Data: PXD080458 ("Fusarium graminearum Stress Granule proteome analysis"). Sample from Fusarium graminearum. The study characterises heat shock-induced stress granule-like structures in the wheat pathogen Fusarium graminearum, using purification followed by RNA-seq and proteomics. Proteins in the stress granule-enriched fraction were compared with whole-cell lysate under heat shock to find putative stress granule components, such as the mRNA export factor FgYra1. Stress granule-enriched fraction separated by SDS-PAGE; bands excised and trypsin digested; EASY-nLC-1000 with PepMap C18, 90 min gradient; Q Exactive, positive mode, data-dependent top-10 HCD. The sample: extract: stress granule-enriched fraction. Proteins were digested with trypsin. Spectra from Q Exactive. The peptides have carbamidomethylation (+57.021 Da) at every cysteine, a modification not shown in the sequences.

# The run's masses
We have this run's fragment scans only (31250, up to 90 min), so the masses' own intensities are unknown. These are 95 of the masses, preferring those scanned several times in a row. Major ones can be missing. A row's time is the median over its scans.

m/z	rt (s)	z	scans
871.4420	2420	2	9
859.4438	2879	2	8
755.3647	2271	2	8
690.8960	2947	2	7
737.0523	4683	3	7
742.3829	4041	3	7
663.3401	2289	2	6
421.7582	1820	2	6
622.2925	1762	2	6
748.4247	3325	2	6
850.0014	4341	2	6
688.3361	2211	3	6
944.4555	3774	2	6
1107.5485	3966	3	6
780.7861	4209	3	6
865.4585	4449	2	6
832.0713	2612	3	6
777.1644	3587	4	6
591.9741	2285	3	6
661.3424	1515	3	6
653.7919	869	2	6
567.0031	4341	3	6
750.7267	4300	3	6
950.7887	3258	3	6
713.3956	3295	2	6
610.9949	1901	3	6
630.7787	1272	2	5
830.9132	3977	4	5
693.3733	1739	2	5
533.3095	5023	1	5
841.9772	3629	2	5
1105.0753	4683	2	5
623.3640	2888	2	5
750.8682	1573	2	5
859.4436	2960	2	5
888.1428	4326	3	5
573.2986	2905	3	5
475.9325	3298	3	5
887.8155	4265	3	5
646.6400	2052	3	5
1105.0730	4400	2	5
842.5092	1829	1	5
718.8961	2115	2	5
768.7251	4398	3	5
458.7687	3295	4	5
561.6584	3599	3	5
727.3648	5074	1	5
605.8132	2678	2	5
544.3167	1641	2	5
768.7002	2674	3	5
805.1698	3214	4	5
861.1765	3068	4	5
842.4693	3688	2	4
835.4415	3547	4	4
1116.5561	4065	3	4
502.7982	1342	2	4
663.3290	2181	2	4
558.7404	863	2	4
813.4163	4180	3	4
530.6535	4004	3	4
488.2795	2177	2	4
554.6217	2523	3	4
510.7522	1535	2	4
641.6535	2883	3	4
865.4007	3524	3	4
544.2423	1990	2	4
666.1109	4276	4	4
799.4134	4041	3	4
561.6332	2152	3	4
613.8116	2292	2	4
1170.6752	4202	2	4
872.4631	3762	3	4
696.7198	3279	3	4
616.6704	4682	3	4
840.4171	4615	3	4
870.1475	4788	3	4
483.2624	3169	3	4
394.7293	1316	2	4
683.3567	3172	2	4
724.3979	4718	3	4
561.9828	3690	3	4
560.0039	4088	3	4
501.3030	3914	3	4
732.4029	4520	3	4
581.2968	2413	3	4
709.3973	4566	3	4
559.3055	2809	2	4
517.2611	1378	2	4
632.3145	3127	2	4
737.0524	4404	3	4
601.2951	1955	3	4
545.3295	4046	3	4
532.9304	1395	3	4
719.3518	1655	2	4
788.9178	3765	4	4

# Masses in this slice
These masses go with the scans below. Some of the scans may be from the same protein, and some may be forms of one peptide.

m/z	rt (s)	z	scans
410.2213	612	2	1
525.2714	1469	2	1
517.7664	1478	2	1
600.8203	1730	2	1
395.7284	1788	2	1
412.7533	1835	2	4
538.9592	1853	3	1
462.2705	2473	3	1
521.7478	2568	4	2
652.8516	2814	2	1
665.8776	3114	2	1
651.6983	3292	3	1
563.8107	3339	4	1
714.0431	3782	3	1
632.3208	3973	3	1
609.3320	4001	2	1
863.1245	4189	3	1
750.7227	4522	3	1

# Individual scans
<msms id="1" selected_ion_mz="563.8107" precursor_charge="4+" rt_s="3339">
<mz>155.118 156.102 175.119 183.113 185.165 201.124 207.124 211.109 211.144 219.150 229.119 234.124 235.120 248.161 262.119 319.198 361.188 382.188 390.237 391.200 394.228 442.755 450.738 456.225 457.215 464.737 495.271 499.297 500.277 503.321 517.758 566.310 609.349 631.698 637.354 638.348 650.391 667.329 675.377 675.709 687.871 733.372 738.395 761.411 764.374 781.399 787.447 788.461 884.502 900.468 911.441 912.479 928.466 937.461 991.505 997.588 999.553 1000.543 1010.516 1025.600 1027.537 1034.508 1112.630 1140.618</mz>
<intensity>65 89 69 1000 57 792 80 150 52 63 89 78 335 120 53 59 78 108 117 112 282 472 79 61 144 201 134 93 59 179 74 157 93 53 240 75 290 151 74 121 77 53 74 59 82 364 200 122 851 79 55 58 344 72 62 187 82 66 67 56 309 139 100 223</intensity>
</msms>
Peak annotations:
mz,ion
248.161,y2 +TK
319.198,y3 +A
390.237,y4 +A
503.321,y5 +I
650.391,y6 +F
787.447,y7 +H
394.228,y7++
884.502,y8 +P
442.755,y8++
997.588,y9 +L
499.297,y9++
675.377,y18+++
229.119,b2 +EV
211.109,b2-H2O
764.374,b7-H2O
991.505,b9-H2O
201.124,a2
207.124,int(PH-CO)
211.144,int(PL)
234.124,int(NF-CO)
235.120,int(PH)
262.119,int(NF)
361.188,int(NFV)
382.188,int(PHF)
457.215,int(N[Deamidated]GQR)
495.271,int(LPHF)
566.310,int(PHFIA)
675.709,y18+++ isotope
Hits:
1. EVN[Deamidated]GQRPLNFVLPHFIAATK | 0.60
2. EVNGQRPLN[Deamidated]FVLPHFIAATK | 0.25
The site of the modification is ambiguous.

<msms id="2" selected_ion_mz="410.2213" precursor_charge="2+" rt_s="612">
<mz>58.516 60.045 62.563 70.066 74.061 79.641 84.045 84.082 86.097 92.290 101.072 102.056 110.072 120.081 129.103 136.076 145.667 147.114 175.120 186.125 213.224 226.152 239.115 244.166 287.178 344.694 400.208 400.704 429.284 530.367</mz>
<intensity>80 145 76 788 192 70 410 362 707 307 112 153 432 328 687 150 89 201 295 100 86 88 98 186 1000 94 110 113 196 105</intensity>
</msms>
Peak annotations: none made
Hits: no peptide assigned

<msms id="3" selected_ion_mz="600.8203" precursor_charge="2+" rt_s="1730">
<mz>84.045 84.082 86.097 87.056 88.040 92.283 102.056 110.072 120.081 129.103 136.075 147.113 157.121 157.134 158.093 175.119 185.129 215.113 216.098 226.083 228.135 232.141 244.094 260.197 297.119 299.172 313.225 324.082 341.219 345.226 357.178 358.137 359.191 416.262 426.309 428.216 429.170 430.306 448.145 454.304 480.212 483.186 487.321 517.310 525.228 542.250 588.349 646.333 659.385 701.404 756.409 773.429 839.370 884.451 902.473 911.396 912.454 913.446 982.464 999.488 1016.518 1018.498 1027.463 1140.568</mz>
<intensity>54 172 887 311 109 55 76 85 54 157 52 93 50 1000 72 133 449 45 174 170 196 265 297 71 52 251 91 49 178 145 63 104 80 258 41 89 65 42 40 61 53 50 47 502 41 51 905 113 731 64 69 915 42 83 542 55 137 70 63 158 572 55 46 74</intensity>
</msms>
Peak annotations:
mz,ion
175.119,y1 +R
232.141,y2 +G
345.226,y3 +L
416.262,y4 +A
517.310,y5 +T
588.349,y6 +A
659.385,y7 +A
773.429,y8 +N
902.473,y9 +E
1016.518,y10 +N
185.129,b2 +AL
299.172,b3 +N
428.216,b4 +E
158.093,y1-NH3
215.113,y2-NH3
756.409,y8-NH3
999.488,y10-NH3
525.228,b5-NH3
157.134,a2
216.098,int(NE-CO)
226.083,int(NE-H2O)
228.135,int(LN)
244.094,int(NE)
357.178,int(LNE)
358.137,int(NEN)
84.045,Imm-E-H2O
86.097,Imm-L/I
87.056,Imm-N
102.056,Imm-E
Hits:
1. ALNENAATALGR | 0.99

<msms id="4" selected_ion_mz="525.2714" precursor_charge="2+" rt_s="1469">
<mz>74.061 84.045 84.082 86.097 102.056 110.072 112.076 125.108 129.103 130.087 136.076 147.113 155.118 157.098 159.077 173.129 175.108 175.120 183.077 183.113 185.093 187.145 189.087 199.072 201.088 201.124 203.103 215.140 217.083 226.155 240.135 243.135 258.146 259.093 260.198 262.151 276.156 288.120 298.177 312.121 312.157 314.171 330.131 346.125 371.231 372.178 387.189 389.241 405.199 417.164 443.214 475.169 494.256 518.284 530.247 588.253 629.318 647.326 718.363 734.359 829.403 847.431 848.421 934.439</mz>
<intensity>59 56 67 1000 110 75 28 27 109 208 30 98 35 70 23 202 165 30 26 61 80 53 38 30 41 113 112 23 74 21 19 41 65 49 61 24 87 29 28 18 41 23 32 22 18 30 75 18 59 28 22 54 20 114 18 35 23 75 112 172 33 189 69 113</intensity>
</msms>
Peak annotations:
mz,ion
147.113,y1 +K
260.198,y2 +I
389.241,y3 +E
518.284,y4 +E
647.326,y5 +E
734.359,y6 +S
203.103,b2 +TT
129.103,y1-H2O
130.087,y1-NH3
371.231,y3-H2O
629.318,y5-H2O
185.093,b2-H2O
298.177,b3-H2O
74.061,a1
175.108,a2
173.129,int(LS-CO)
183.113,int(LS-H2O)
187.145,int(TL-CO)
189.087,int(SE-CO)
199.072,int(SE-H2O)
201.124,int(LS)
215.140,int(TL)
217.083,int(SE)
243.135,int(EI)
259.093,int(EE)
346.125,int(SEE)
372.178,int(EEI)
475.169,int(SEEE)
84.045,Imm-E-H2O
84.082,Imm-K-NH3
86.097,Imm-L/I
102.056,Imm-E
Hits:
1. TTLSEEEIK | 0.99

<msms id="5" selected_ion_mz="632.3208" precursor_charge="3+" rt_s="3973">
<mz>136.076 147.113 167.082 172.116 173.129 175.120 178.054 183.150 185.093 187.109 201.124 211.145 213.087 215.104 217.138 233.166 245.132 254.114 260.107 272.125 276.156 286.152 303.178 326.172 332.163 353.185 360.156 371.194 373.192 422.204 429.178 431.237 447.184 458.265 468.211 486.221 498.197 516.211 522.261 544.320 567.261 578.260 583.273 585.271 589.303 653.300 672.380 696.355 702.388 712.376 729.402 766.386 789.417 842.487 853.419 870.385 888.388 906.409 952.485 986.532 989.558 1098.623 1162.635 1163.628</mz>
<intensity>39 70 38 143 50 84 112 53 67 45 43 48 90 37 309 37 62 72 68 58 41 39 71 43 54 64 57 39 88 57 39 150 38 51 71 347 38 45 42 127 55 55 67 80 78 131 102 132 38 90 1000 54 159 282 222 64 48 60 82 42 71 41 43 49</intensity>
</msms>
Peak annotations:
mz,ion
175.120,y1 +R
303.178,y2 +Q
431.237,y3 +Q
544.320,y4 +L
672.380,y5 +Q
729.402,y6 +G
842.487,y7 +I
989.558,y8 +F
1163.628,y10 +SS
260.107,b2 +QM
373.192,b3 +I
585.271,b5 +PD
906.409,b8 +FSS
286.152,y2-NH3
712.376,y6-NH3
567.261,b5-H2O
888.388,b8-H2O
183.150,int(IP-CO)
185.093,int(PD-CO)
211.145,int(IP)
213.087,int(PD)
326.172,int(IPD)
360.156,int(PDF)
Hits:
1. QMIPDFSSFIGQLQQR | 0.99
Another precursor seems to contribute: MLPSSVDPLVSLMM[Oxidation]VEK [z=3] - y1 147.113, b2 245.132, y2 276.156, y4 522.261, y5 653.300, y6 766.386, y7 853.419, y8 952.485

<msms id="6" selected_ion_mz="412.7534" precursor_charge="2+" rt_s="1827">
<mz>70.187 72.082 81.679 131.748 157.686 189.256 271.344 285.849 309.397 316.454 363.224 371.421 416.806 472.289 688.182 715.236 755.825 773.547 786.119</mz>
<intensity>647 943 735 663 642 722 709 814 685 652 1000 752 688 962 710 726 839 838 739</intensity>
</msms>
Peak annotations:
mz,ion
472.289,y4
363.224,y7++ +VPG
72.082,Imm-V
Hits:
1. VVPGTVPR | 0.50

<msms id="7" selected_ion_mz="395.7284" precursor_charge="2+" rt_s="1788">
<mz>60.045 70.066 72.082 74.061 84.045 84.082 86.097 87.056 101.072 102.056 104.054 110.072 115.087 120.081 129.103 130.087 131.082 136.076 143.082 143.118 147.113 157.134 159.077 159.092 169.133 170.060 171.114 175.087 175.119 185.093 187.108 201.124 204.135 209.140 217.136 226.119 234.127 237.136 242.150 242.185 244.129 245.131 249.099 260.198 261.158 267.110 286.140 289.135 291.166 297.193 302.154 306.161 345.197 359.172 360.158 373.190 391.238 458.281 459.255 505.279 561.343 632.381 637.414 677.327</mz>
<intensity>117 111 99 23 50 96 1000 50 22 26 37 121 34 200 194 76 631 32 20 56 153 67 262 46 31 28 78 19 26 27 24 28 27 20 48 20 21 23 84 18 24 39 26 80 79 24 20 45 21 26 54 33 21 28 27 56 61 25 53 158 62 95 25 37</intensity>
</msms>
Peak annotations:
mz,ion
147.113,y1 +K
260.198,y2 +L
391.238,y3 +M
561.343,y5 +GI
632.381,y6 +A
159.077,b2 +SA
129.103,y1-H2O
130.087,y1-NH3
242.185,y2-H2O
60.045,a1
131.082,a2
115.087,int(AA-CO)
143.082,int(AA)
143.118,int(GI-CO)
171.114,int(GI)
217.136,int(IM-CO)
242.150,int(AGI)
245.131,int(IM)
302.154,int(GIM)
373.190,int(AGIM)
84.082,Imm-K-NH3
86.097,Imm-L/I
104.054,Imm-M
Hits:
1. SAAGIMLK | 0.99

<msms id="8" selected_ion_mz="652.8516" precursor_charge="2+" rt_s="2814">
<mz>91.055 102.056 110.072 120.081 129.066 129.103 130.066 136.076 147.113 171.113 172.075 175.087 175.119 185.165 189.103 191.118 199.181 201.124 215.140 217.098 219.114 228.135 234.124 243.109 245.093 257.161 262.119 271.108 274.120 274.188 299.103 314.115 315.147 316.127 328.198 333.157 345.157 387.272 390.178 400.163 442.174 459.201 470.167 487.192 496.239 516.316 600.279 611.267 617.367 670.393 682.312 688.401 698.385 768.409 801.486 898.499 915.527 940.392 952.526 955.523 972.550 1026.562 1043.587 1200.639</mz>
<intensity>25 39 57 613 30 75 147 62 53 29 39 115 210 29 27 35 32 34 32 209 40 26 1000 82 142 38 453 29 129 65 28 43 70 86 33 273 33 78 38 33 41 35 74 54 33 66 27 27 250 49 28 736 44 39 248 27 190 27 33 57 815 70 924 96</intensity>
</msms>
Peak annotations:
mz,ion
175.119,y1 +R
274.188,y2 +V
387.272,y3 +I
516.316,y4 +E
617.367,y5 +T
688.401,y6 +A
801.486,y7 +I
915.527,y8 +N
972.550,y9 +G
1043.587,y10 +A
262.119,b2 +NF
333.157,b3 +A
390.178,b4 +G
257.161,y2-NH3
670.393,y6-H2O
898.499,y8-NH3
955.523,y9-NH3
1026.562,y10-NH3
245.093,b2-NH3
315.147,b3-H2O
316.127,b3-NH3
487.192,b5-NH3
600.279,b6-NH3
234.124,a2
129.066,int(AG)
191.118,int(FA-CO)
219.114,int(FA)
228.135,int(NI)
243.109,int(AGN)
102.056,Imm-E
120.081,Imm-F
Hits:
1. NFAGNIATEIVR | 0.99

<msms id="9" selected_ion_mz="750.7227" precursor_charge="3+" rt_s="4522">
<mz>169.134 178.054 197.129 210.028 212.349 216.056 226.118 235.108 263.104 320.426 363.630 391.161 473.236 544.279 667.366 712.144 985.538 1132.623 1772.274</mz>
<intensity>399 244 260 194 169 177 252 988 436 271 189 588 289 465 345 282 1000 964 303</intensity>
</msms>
Peak annotations:
mz,ion
985.538,y8
1132.623,y9 +F
263.104,b2 +DF
391.161,b3 +Q
235.108,a2
169.134,int(PV-CO)
197.129,int(PV)
473.236,int(PVFE)
544.279,int(PVFEA)
Hits:
1. DFQAPVFEAIFPYLSQHLK | 0.60

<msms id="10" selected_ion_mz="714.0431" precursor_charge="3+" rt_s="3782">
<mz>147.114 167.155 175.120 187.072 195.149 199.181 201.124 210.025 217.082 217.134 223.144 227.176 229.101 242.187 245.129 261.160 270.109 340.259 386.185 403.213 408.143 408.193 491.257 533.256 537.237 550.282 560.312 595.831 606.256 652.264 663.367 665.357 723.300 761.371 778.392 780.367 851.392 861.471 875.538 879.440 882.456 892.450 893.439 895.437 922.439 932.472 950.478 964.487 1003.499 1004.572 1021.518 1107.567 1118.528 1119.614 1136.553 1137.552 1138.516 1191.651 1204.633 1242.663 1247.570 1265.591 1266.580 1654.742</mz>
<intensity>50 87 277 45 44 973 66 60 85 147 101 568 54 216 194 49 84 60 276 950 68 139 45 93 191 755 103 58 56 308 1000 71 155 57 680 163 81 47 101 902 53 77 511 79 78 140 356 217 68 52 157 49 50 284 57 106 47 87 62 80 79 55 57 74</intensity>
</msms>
Peak annotations:
mz,ion
175.120,y1 +R
403.213,y3 +PM
550.282,y4 +F
663.367,y5 +L
778.392,y6 +D
879.440,y7 +T
950.478,y8 +A
1021.518,y9 +A
1136.553,y10 +D
1265.591,y11 +E
227.176,b2 +LI
340.259,b3 +L
875.538,b7
1004.572,b8 +E
1119.614,b9 +D
560.312,b9++
595.831,b10++ +A
386.185,y3-NH3
533.256,y4-NH3
761.371,y6-NH3
932.472,y8-H2O
1003.499,y9-H2O
1118.528,y10-H2O
1247.570,y11-H2O
1654.742,y14-H2O
199.181,a2
187.072,int(DA)
217.082,int(TD)
217.134,int(PF-CO)
229.101,int(PM)
242.187,int(LK)
245.129,int(PF)
261.160,int(LF)
408.143,int(YED)
408.193,int(PFY)
537.237,int(PFYE)
652.264,int(PFYED)
723.300,int(PFYEDA)
Hits:
1. LILKPFYEDAATDLFPMR | 0.99

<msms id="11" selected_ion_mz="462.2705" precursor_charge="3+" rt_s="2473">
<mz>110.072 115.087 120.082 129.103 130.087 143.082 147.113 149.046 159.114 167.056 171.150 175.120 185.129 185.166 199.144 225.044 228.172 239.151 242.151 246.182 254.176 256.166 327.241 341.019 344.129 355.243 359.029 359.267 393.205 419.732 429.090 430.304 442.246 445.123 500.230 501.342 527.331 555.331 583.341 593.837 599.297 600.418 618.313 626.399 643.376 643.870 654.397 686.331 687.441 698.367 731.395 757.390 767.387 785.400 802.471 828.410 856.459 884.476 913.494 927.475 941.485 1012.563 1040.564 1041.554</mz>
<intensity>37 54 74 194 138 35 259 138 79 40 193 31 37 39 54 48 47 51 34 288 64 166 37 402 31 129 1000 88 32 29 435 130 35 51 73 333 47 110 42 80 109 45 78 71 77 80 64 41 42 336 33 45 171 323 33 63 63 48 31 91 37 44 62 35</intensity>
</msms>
Peak annotations:
mz,ion
147.113,y1 +K
246.182,y2 +V
359.267,y3 +I
430.304,y4 +A
501.342,y5 +A
687.441,y7 +SV
802.471,y8 +D
593.837,y11++ +RPM
643.376,y12++ +V
199.144,b2 +VV
355.243,b3 +R
583.341,b5 +PM
698.367,b6 +D
785.400,b7 +S
393.205,b7++
884.476,b8 +V
129.103,y1-H2O
130.087,y1-NH3
228.172,y2-H2O
1012.563,y10-H2O
767.387,b7-H2O
171.150,a2
115.087,int(AA-CO)
143.082,int(AA)
185.129,int(AI)
242.151,int(VAA)
256.166,int(AAI)
344.129,int(PMD)
500.230,int(RPMD)
Hits:
1. VVRPMDSVAAIVK | 0.99

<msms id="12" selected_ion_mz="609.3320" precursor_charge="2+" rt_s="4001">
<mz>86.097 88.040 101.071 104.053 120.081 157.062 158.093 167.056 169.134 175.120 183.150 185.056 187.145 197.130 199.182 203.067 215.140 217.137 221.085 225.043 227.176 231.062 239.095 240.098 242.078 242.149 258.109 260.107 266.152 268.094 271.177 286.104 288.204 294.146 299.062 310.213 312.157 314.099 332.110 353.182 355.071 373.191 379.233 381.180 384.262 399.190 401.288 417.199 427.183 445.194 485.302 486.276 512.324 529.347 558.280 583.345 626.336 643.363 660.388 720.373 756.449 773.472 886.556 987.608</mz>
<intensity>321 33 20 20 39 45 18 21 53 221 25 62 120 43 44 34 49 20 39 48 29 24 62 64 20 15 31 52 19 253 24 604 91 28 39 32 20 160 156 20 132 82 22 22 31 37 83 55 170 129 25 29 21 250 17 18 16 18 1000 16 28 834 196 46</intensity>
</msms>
Peak annotations: none made
Hits: not identified

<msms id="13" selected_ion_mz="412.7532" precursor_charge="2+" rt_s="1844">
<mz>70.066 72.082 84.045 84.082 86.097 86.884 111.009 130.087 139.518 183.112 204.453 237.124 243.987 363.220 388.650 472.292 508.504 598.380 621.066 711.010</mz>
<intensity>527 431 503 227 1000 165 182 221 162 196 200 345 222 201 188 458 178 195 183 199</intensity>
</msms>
Peak annotations:
mz,ion
472.292,y4
363.220,y7++ +VPG
70.066,Imm-P
72.082,Imm-V
Hits:
1. VVPGTVPR | 0.40

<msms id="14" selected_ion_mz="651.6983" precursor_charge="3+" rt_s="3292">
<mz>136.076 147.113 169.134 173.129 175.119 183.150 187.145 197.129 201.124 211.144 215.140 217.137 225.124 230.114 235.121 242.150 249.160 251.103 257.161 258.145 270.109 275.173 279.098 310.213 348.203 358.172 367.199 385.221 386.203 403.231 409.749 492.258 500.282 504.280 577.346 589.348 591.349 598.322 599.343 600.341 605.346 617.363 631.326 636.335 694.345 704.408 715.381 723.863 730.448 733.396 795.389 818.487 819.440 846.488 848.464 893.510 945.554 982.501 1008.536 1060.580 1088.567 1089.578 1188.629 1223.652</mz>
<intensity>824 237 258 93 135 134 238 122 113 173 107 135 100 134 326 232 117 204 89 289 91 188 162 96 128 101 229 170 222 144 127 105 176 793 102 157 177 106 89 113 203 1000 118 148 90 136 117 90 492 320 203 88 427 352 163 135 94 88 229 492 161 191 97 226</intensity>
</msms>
Peak annotations:
mz,ion
147.113,y1 +K
275.173,y2 +Q
403.231,y3 +Q
504.280,y4 +T
617.363,y5 +I
730.448,y6 +I
893.510,y7 +Y
1008.536,y8 +D
242.150,b2 +LQ
589.348,b5 +PHI
733.396,b7 +SG
846.488,b8 +L
945.554,b9 +V
1060.580,b10 +D
1223.652,b11 +Y
257.161,y2-H2O
258.145,y2-NH3
385.221,y3-H2O
386.203,y3-NH3
600.341,y5-NH3
225.124,b2-NH3
818.487,a8
173.129,int(IS-CO)
187.145,int(IT-CO)
197.129,int(IT-H2O)
201.124,int(IS)
215.140,int(IT)
230.114,int(TQ)
235.121,int(PH)
251.103,int(DY-CO)
279.098,int(DY)
348.203,int(PHI)
358.172,int(TQQ)
492.258,int(PHISG)
605.346,int(PHISGL)
136.076,Imm-Y
Hits:
1. LQPHISGLVDYIITQQK | 0.99

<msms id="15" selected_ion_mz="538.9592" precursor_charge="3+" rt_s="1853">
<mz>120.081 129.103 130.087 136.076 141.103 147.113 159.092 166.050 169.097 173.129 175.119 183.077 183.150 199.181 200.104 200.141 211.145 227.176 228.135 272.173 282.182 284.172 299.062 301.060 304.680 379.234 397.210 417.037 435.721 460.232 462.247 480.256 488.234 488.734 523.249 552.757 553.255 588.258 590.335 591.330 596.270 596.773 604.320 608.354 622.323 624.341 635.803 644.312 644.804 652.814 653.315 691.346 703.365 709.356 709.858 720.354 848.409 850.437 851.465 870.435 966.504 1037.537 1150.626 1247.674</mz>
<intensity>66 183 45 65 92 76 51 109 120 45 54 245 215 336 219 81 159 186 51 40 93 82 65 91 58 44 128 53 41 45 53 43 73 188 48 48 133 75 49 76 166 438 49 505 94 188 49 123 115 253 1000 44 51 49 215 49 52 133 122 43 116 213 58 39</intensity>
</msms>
Peak annotations:
mz,ion
147.113,y1 +K
284.172,y2 +H
608.354,y5 +PLN
304.680,y5++
851.465,y8 +GSV
966.504,y9 +D
1037.537,y10 +A
1150.626,y11 +L
1247.674,y12 +P
624.341,y12++
200.104,b2 +AQ
129.103,y1-H2O
130.087,y1-NH3
591.330,y5-NH3
183.077,b2-NH3
282.182,int(APL)
379.234,int(PAPL)
397.210,int(PLAD)
462.247,int(PLNH)
Hits:
1. AQPAPLADGSVPLNHK | 0.99

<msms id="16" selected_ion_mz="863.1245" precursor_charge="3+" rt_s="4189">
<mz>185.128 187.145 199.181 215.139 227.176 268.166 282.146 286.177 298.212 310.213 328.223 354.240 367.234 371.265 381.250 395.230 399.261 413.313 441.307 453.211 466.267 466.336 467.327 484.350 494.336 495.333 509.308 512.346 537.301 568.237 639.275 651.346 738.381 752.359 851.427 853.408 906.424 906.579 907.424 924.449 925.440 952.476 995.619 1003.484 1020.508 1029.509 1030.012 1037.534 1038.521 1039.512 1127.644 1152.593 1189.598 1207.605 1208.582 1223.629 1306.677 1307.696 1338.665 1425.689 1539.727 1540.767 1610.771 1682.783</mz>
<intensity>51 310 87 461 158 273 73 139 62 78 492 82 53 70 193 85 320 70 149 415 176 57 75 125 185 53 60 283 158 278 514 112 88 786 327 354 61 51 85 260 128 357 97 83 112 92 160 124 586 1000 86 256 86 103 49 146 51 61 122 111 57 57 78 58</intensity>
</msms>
Peak annotations:
mz,ion
453.211,y3 +YDR
568.237,y4 +D
639.275,y5 +A
752.359,y6 +L
851.427,y7 +V
952.476,y8 +T
1039.512,y9 +S
1152.593,y10 +L
1223.629,y11 +A
1338.665,y12 +D
1425.689,y13 +S
1539.727,y14 +N
1610.771,y15 +A
1038.521,y20++
215.139,b2 +TL
328.223,b3 +L
441.307,b4 +L
512.346,b5 +A
1029.509,y20-H2O++
1030.012,y20-NH3++
310.213,b3-H2O
494.336,b5-H2O
187.145,a2
413.313,a4
484.350,a5
185.128,int(LA)
199.181,int(LL-CO)
227.176,int(LL)
282.146,int(PPS)
298.212,int(LLA)
395.230,int(PPSL)
466.267,int(PPSLA)
537.301,int(PPSLAA)
Hits:
1. TLLLAPPSLAANSDALSTVLADYDR | 0.99

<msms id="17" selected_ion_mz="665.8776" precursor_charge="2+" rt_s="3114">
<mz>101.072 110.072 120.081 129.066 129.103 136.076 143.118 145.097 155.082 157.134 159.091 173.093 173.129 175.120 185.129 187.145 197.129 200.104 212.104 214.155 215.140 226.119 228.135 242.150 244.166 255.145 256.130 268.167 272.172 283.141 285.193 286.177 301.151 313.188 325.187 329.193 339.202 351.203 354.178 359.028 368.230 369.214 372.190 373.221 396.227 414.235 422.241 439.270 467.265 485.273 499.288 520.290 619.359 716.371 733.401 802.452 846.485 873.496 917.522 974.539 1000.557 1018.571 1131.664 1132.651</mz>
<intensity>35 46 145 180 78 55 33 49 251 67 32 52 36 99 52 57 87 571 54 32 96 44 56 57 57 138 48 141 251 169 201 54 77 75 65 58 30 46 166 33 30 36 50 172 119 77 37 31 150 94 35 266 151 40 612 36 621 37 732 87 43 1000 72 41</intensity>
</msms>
Peak annotations:
mz,ion
175.120,y1 +R
272.172,y2 +P
373.221,y3 +T
520.290,y4 +F
619.359,y5 +V
733.401,y6 +N
846.485,y7 +I
917.522,y8 +A
1018.571,y9 +T
1131.664,y10 +L
129.066,b2 +AG
200.104,b3 +A
313.188,b4 +L
414.235,b5 +T
485.273,b6 +A
255.145,y2-NH3
716.371,y6-NH3
1000.557,y9-H2O
396.227,b5-H2O
467.265,b6-H2O
101.072,a2
285.193,a4
145.097,int(TA-CO)
155.082,int(TA-H2O)
157.134,int(AL-CO)
173.093,int(TA)
185.129,int(AL)
187.145,int(LT-CO)
197.129,int(LT-H2O)
215.140,int(LT)
228.135,int(IN)
242.150,int(GAL)
268.167,int(ALT-H2O)
286.177,int(ALT)
120.081,Imm-F
Hits:
1. AGALTAINVFTPR | 0.99

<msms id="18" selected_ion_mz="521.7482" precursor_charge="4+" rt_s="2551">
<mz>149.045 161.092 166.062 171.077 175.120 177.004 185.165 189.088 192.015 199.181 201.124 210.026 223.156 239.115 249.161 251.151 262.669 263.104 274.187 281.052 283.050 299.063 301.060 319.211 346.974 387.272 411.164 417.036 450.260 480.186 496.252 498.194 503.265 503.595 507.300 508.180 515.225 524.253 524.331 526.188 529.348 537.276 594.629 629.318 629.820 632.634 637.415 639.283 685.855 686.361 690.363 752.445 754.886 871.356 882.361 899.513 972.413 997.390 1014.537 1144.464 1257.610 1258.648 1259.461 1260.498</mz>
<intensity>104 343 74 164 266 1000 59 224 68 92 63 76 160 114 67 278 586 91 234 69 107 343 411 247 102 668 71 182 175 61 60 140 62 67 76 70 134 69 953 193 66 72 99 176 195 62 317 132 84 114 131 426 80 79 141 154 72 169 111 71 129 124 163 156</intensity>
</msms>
Peak annotations: none made
Hits: no reliable match

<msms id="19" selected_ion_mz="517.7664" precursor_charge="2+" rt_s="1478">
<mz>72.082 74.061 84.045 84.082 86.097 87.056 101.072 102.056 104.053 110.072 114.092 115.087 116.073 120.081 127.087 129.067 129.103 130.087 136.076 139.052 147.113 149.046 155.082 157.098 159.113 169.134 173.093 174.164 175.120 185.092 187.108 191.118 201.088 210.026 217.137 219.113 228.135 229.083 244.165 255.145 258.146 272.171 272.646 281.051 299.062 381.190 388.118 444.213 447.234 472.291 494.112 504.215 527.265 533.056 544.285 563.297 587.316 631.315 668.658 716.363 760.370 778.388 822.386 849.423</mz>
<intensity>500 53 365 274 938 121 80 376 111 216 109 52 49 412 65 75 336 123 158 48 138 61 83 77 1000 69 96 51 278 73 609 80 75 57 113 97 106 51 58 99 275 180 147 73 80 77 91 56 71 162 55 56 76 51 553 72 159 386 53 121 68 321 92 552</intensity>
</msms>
Peak annotations: none made
Hits: not identified
Seems to contain ions of: SVAFSPGNTR [z=2] - y1 175.120, b2 187.108, b3 258.146, y4 447.234, y5 544.285, y6 631.315, y7 778.388, y8 849.423

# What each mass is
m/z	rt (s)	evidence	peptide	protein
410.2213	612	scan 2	unassigned	-
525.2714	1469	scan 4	TTLSEEEIK	N-acetyltransferase domain-containing protein (A0A2H3H824)
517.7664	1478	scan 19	unassigned	-
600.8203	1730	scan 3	ALNENAATALGR	Importin N-terminal domain-containing protein (A0A2H3HR43)
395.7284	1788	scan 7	SAAGIMLK	Importin N-terminal domain-containing protein (A0A2H3HR43)
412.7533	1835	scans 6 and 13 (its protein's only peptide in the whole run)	VVPGTVPR (uncertain)	Oxidoreductase (A0A4E9D654), if the peptide is right (rests on one peptide)
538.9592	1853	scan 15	AQPAPLADGSVPLNHK	Fe-S cluster assembly protein DRE2 (A0A9N8RK92)
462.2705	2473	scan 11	VVRPMDSVAAIVK	Hsp70-like protein (A0A2H3G8M7)
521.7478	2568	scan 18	unassigned	-
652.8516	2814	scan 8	NFAGNIATEIVR	Importin N-terminal domain-containing protein (A0A2H3HR43)
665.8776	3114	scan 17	AGALTAINVFTPR	Importin N-terminal domain-containing protein (A0A2H3HR43)
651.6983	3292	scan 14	LQPHISGLVDYIITQQK	Importin N-terminal domain-containing protein (A0A2H3HR43)
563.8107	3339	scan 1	EVN[Deamidated]GQRPLNFVLPHFIAATK (site uncertain)	Importin N-terminal domain-containing protein (A0A2H3HR43)
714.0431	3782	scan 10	LILKPFYEDAATDLFPMR	N-acetyltransferase domain-containing protein (A0A2H3H824)
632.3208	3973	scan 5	QMIPDFSSFIGQLQQR	Importin N-terminal domain-containing protein (A0A2H3HR43)
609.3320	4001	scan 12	unassigned	-
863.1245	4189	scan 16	TLLLAPPSLAANSDALSTVLADYDR	Fe-S cluster assembly protein DRE2 (A0A9N8RK92)
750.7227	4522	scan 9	DFQAPVFEAIFPYLSQHLK (uncertain)	Importin N-terminal domain-containing protein (A0A2H3HR43), if the peptide is right

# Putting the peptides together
- Scans 1, 3, 5, 7, 8, 14 and 17: 7 peptides of Importin N-terminal domain-containing protein (FUG_LOCUS331739, A0A2H3HR43, Gibberella zeae). These scans cover residues 75-82, 117-128, 179-198, 206-218, 264-280, 815-826 and 917-932 of its 944 residues. Scan 9 may belong here too.
- Scans 4 and 10: 2 peptides of N-acetyltransferase domain-containing protein (FUG_LOCUS331628, A0A2H3H824, Gibberella zeae). These scans cover residues 33-50 and 157-165 of its 228 residues.
- Scans 15 and 16: 2 peptides of Fe-S cluster assembly protein DRE2 (MDCFG202_LOCUS434372, A0A9N8RK92, Gibberella zeae). These scans cover residues 31-55 and 166-181 of its 331 residues.